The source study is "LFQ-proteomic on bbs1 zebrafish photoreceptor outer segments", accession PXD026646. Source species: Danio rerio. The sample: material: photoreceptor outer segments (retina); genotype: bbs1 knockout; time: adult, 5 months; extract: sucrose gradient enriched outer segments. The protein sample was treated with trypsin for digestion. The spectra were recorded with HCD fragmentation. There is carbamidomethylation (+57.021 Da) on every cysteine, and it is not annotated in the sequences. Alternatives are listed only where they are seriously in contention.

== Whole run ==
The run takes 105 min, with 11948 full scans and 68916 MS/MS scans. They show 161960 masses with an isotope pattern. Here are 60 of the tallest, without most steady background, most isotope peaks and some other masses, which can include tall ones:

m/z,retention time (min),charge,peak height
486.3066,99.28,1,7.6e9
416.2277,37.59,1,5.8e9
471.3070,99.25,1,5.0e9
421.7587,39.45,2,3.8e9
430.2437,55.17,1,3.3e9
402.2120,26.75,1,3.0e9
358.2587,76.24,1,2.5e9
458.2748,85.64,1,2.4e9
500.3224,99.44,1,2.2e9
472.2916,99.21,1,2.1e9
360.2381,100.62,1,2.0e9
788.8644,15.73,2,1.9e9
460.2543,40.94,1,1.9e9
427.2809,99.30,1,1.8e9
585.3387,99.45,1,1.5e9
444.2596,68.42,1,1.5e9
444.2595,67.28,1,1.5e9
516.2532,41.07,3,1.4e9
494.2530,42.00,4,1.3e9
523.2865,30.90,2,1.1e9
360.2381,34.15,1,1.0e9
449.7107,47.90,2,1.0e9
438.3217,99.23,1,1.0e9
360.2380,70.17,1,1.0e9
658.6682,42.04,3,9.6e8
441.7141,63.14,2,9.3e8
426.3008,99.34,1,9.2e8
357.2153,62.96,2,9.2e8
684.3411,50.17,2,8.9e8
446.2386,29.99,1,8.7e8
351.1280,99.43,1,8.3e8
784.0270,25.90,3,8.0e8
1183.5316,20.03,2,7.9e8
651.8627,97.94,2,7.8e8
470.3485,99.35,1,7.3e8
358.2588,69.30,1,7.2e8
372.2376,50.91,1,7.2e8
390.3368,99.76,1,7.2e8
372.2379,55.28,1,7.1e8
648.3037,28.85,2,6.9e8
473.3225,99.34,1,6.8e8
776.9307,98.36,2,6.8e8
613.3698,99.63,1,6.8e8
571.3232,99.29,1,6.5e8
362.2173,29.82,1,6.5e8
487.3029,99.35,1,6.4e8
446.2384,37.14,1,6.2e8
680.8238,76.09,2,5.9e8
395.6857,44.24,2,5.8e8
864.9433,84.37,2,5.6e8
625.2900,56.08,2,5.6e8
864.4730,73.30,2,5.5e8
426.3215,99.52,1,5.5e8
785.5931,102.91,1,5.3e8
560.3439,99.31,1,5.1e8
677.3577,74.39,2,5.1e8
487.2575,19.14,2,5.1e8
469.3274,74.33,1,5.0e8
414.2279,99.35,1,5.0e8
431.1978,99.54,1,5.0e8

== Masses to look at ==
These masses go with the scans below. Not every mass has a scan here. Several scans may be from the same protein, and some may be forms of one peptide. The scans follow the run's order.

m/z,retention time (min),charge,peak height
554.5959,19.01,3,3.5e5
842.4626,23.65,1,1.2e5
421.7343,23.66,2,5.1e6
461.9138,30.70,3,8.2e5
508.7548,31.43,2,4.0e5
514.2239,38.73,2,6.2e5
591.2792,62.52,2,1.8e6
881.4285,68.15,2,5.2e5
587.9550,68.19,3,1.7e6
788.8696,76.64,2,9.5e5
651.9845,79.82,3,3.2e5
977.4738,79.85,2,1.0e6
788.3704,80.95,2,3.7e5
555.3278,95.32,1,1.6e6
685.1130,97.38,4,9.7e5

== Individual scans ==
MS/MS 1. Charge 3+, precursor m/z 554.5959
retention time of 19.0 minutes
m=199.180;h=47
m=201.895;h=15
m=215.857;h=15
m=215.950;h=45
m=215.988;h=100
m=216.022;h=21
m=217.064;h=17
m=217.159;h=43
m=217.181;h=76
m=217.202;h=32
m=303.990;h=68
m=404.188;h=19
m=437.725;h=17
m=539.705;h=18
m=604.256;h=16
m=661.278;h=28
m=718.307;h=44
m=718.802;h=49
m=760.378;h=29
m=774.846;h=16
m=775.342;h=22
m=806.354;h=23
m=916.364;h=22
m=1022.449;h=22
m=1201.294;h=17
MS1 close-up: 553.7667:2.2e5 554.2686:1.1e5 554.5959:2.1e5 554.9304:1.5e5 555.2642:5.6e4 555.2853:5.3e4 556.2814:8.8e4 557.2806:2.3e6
Peak identities: 199.180 = a2 | 604.256 = y11^2+ | 661.278 = y12^2+ | 718.307 = y13^2+ | 718.802 = y13^2+ isotope | 774.846 = y14^2+ | 775.342 = y14^2+ isotope | 806.354 = y7 | 1022.449 = y9
Putative peptide: LLNNGQTDGSEDRDK
Certainty: highly likely, 90%
From: Palmitoyltransferase ZDHHC2 (zdhhc2, Q5BLG4)

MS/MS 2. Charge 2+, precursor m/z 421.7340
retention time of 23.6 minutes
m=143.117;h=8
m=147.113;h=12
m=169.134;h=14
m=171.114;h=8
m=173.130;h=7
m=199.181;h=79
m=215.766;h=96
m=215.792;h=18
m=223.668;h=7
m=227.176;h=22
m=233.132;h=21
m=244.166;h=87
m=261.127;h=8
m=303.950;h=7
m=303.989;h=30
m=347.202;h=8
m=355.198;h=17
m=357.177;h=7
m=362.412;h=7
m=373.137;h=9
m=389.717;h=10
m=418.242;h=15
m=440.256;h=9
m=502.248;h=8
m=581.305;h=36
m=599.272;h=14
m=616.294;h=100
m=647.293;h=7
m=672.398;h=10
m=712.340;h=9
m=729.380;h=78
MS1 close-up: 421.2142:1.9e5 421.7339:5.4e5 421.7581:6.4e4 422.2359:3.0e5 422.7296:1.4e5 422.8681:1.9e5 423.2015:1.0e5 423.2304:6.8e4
Peak identities: 147.113 = y1 | 199.181 = a2 | 227.176 = b2 | 244.166 = y2 | 355.198 = y3-H2O | 357.177 = internal LNE | 373.137 = internal NEE | 502.248 = y4 | 599.272 = y5-NH3 | 616.294 = y5 | 729.380 = y6
Putative peptide: ILNEEPK
Certainty: almost certain, 99%
From: Rhodopsin kinase grk7a (grk7a, Q49HM9)

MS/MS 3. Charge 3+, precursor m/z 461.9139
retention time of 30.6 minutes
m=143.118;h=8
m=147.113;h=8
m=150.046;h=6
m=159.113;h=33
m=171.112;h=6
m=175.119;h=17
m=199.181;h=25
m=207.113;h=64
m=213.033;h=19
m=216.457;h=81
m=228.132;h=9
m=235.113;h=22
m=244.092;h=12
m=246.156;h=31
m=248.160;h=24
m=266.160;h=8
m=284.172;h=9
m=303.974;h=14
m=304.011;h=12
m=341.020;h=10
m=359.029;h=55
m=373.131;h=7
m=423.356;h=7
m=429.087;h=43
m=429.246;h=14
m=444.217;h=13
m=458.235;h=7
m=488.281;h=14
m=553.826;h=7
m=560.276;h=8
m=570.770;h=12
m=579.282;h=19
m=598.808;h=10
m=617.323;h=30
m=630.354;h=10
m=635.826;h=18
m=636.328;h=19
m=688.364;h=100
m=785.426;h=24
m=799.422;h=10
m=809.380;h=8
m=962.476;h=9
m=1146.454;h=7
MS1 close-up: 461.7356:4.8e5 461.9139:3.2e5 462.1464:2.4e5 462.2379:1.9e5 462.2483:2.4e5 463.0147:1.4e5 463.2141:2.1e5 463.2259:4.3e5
Peak identities: 147.113 = y1 | 199.181 = a2 | 207.113 = y3^2+ | 266.160 = y2-H2O | 284.172 = y2 | 560.276 = y4 | 570.770 = y9-NH3^2+ | 579.282 = y9^2+ | 635.826 = y10^2+ | 636.328 = y10^2+ isotope | 785.426 = y6
Putative peptide: ILNEEPKFEHK
Certainty: almost certain, 99%
From: Rhodopsin kinase grk7a (grk7a, Q49HM9)

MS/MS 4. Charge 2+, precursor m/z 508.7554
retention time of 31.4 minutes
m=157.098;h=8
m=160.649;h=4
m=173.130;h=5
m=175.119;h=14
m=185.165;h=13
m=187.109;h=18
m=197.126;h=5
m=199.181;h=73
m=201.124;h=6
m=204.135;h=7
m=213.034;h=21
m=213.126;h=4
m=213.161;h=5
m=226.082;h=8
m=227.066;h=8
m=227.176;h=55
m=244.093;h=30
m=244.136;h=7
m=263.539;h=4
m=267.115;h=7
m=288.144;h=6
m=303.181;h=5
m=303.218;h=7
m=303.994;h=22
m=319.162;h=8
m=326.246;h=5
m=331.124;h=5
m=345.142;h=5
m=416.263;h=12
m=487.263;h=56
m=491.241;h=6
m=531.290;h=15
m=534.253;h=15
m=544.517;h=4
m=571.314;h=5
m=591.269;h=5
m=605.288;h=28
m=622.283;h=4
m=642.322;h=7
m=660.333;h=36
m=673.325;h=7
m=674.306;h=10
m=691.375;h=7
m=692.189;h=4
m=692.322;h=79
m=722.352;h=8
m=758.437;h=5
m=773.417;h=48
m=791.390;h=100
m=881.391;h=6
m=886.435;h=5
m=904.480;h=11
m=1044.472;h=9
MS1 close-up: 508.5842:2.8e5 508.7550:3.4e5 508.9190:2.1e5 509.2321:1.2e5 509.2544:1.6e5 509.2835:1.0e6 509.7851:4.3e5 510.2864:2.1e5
Peak identities: 175.119 = y1 | 226.082 = b2-H2O | 227.066 = b2-NH3 | 244.093 = b2 | 303.181 = y2 | 416.263 = y3 | 531.290 = y4 | 642.322 = y5-H2O | 660.333 = y5 | 773.417 = y6
Putative peptide: DQLEDIQR
Certainty: almost certain, 99%
From: Si:ch73-42p12.2 (LOC101885612, A0A2R8Q9P1)

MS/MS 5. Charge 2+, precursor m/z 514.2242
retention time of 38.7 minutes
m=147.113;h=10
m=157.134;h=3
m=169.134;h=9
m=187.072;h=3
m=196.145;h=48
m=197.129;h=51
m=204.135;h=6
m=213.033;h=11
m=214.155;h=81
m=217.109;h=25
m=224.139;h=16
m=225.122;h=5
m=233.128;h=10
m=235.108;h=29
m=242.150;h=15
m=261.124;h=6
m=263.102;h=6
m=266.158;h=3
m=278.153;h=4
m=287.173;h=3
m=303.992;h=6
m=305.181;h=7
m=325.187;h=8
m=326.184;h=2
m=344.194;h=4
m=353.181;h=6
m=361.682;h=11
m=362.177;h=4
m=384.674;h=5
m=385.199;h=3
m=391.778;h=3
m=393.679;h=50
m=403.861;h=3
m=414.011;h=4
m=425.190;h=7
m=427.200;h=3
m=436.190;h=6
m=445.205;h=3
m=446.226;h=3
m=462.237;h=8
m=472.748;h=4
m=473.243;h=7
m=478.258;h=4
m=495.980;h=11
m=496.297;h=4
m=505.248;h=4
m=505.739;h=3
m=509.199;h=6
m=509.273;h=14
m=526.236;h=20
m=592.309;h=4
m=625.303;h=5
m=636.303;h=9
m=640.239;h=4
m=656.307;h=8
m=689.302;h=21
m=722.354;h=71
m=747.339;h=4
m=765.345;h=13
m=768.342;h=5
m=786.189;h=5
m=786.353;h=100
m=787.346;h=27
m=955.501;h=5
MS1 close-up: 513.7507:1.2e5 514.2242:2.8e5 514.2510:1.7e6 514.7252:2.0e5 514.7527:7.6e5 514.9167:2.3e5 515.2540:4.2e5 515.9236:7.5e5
Peak identities: 147.113 = y1 | 235.108 = a2 | 263.102 = b2 | 436.190 = y3 | 636.303 = y5 | 747.339 = y6-H2O | 765.345 = y6
Putative peptide: DFESLCEK
Certainty: highly likely, 90%
From: Rhodopsin kinase grk7a (grk7a, Q49HM9)

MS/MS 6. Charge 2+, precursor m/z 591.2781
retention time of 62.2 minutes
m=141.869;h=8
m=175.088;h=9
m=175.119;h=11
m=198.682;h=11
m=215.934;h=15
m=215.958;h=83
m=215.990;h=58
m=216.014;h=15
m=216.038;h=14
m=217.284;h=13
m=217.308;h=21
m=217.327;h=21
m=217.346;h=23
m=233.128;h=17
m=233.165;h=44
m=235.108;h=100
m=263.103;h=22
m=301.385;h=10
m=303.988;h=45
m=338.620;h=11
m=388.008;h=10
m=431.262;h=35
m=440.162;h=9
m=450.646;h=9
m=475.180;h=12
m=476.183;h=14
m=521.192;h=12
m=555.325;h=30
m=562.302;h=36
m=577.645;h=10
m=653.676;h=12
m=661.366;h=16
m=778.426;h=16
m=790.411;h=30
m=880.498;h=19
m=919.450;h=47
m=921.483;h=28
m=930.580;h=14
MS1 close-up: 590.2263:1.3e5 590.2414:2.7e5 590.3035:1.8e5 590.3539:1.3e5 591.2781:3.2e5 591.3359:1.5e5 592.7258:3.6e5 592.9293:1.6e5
Peak identities: 235.108 = a2 | 263.103 = b2 | 431.262 = y4 | 521.192 = b4 | 562.302 = y5 | 661.366 = y6 | 790.411 = y7 | 919.450 = y8
Putative peptide: DFEEVMGQVK
Certainty: almost certain, 99%
From: Rhodopsin kinase grk7a (grk7a, Q49HM9)

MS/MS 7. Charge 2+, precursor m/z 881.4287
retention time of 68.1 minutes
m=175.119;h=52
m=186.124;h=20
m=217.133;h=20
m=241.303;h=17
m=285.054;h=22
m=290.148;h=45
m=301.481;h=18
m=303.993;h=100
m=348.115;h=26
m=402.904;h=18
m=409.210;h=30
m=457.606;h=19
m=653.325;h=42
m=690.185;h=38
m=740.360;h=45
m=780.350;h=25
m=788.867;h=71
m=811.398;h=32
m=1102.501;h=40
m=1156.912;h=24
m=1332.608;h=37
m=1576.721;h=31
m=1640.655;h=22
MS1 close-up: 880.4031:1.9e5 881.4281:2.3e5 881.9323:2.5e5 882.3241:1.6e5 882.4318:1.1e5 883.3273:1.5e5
Peak identities: 186.124 = b2 | 409.210 = y3 | 653.325 = y5 | 740.360 = y6 | 780.350 = y13-NH3^2+ | 788.867 = y13^2+ | 811.398 = y7 | 1332.608 = y11 | 1576.721 = y13
Putative peptide: GKPFTEYQASPFFDK
Certainty: almost certain, 99%
From: Rhodopsin kinase grk7a (grk7a, Q49HM9)

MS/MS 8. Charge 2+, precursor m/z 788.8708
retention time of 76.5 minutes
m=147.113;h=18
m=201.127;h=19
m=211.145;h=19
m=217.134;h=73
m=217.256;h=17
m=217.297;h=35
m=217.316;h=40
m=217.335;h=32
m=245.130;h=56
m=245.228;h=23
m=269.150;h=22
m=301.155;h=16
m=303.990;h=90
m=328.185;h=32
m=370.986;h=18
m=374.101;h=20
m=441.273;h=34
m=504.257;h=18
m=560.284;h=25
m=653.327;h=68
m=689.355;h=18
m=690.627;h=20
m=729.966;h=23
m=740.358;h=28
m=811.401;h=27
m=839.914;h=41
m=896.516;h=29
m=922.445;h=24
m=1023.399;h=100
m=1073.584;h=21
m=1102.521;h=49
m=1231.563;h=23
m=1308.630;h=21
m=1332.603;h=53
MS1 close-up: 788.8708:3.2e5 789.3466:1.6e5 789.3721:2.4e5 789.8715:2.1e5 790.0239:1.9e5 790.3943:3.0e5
Compared with scan 7, the neutral mass is about 185.12 Da lighter. Shared peaks include that scan's y5, y6, y7 and y11.
Peak identities: 147.113 = y1 | 217.134 = a2 | 245.130 = b2 | 653.327 = y5 | 740.358 = y6 | 811.401 = y7 | 922.445 = y8-NH3 | 1102.521 = y9 | 1231.563 = y10 | 1332.603 = y11
Putative peptide: PFTEYQASPFFDK
Certainty: almost certain, 99%
From: Rhodopsin kinase grk7a (grk7a, Q49HM9)

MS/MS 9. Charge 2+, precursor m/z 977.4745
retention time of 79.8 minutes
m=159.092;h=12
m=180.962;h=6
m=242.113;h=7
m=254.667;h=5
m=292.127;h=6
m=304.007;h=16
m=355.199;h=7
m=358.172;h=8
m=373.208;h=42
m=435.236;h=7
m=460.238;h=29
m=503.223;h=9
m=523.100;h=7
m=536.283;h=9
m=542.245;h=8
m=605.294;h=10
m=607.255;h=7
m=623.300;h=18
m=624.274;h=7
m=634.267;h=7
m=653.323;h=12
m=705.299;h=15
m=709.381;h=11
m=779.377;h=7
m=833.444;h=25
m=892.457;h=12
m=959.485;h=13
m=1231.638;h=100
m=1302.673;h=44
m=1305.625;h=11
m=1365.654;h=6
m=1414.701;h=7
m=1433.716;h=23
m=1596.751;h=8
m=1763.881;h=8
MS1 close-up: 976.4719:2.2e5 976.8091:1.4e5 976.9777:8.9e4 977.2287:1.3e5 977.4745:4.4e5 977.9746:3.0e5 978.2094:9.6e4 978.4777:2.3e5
Peak identities: 358.172 = b5 | 435.236 = y3 | 503.223 = b6-H2O | 536.283 = y4 | 634.267 = b7-H2O | 705.299 = b8-H2O | 779.377 = y6 | 892.457 = y7 | 1231.638 = y10 | 1302.673 = y11 | 1433.716 = y12
Putative peptide: AGTGAYMAPEILNETPYR
Certainty: highly likely, 90%
From: Rhodopsin kinase grk7a (grk7a, Q49HM9)

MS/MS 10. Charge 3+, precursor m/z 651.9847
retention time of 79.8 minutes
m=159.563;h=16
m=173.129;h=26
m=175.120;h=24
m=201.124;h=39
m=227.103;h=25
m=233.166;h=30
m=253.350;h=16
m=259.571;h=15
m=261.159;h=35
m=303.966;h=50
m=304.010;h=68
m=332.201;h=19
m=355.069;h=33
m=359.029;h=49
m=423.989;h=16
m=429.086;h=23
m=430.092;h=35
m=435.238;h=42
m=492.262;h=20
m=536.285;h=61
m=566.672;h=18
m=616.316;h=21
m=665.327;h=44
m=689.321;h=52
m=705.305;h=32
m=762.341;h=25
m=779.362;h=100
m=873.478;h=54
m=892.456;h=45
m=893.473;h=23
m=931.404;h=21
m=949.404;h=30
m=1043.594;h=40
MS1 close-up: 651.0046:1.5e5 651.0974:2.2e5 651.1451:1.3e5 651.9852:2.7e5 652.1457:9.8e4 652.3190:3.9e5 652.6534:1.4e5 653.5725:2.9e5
Same neutral mass as scan 9, in a different charge state and at about the same time. Shared peaks include scan 9's y3, y4, y6 and y7.
Peak identities: 175.120 = y1 | 435.238 = y3 | 536.285 = y4 | 616.316 = y10^2+ | 665.327 = y5 | 705.305 = b8-H2O | 762.341 = y6-NH3 | 779.362 = y6 | 892.456 = y7 | 931.404 = b10-H2O | 949.404 = b10
Putative peptide: AGTGAYMAPEILNETPYR
Certainty: highly likely, 90%
From: Rhodopsin kinase grk7a (grk7a, Q49HM9)

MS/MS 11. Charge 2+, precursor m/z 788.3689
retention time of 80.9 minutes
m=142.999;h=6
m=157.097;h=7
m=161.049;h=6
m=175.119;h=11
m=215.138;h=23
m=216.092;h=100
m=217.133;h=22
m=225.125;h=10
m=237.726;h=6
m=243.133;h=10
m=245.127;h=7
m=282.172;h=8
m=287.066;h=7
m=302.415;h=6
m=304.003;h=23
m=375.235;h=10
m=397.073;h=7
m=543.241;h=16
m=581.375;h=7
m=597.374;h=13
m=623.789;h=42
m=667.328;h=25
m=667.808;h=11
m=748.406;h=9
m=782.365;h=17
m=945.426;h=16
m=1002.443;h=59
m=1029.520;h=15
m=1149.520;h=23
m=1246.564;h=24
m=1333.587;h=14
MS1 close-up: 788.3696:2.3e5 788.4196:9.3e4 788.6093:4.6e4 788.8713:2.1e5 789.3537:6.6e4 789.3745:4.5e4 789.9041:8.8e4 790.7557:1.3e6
Peak identities: 175.119 = y1 | 215.138 = a2 | 217.133 = internal PF-CO | 225.125 = b2-H2O | 243.133 = b2 | 245.127 = internal PF | 375.235 = y3 | 623.789 = y10^2+ | 667.328 = y5 | 782.365 = y6 | 945.426 = y7 | 1002.443 = y8 | 1149.520 = y9 | 1246.564 = y10 | 1333.587 = y11
Putative peptide: ELSPFGYDYESLR
Certainty: almost certain, 99%
From: FXYD domain-containing ion transport regulator (fxyd6, Q7SZ52)

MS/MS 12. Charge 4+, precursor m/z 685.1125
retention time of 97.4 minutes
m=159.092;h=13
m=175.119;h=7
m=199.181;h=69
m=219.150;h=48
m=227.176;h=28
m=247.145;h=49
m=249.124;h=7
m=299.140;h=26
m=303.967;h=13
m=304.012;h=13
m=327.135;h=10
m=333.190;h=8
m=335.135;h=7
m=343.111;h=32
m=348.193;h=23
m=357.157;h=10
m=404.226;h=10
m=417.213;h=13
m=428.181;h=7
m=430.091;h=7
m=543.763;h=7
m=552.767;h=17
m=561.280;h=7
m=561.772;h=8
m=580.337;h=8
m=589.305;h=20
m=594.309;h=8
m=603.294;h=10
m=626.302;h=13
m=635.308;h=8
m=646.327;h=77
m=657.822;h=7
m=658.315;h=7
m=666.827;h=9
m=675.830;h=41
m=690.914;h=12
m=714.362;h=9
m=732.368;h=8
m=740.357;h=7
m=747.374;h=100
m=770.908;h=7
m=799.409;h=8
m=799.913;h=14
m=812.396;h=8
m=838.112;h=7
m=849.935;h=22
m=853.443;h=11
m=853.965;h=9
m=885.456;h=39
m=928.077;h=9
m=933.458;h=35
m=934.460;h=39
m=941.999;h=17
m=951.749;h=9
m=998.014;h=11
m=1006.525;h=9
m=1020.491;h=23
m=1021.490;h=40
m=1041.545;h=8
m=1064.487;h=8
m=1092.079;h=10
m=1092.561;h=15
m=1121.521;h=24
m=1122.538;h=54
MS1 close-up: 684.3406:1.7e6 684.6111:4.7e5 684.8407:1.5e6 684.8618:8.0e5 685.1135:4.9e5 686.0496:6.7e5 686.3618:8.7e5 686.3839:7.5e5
Peak identities: 175.119 = y1 | 199.181 = a2 | 227.176 = b2 | 333.190 = y5^2+ | 428.181 = internal YYT | 657.822 = y10^2+ | 714.362 = y11^2+ | 770.908 = y12^2+ | 799.409 = y13^2+ | 799.913 = y13^2+ isotope | 812.396 = y6 | 849.935 = y14^2+ | 853.443 = b7 | 885.456 = y15^2+ | 941.999 = y16^2+ | 1041.545 = y18^2+ | 1064.487 = y8 | 1092.079 = y19^2+
Putative peptide: IIYYTAQIATGILHLHDM[+15.9949]DIVYR selected as M+2
Certainty: almost certain, 99%
From: Rhodopsin kinase grk7a (grk7a, Q49HM9)

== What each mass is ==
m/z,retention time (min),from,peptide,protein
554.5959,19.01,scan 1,LLNNGQTDGSEDRDK,zdhhc2
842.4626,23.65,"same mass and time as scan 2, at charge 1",ILNEEPK,grk7a
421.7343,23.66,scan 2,ILNEEPK,grk7a
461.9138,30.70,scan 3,ILNEEPKFEHK,grk7a
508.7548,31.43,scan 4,DQLEDIQR,Si:ch73-42p12.2 (A0A2R8Q9P1)
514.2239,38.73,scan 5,DFESLCEK,grk7a
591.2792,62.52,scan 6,DFEEVMGQVK,grk7a
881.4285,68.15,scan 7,GKPFTEYQASPFFDK,grk7a
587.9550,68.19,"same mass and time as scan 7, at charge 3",GKPFTEYQASPFFDK,grk7a
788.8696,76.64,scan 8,PFTEYQASPFFDK,grk7a
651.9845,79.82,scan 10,AGTGAYMAPEILNETPYR,grk7a
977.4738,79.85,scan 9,AGTGAYMAPEILNETPYR,grk7a
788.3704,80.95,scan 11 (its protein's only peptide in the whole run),ELSPFGYDYESLR,fxyd6 (rests on one peptide)
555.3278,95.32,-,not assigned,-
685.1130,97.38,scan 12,IIYYTAQIATGILHLHDM[+15.9949]DIVYR selected as M+2,grk7a

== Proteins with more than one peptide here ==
- Scans 2, 3, 5, 6, 7, 8, 9, 10 and 12: 8 peptides of Rhodopsin kinase grk7a (grk7a, Q49HM9). These scans cover residues 52-59, 137-146, 155-169, 288-310, 346-363 and 404-414 of its 549 residues.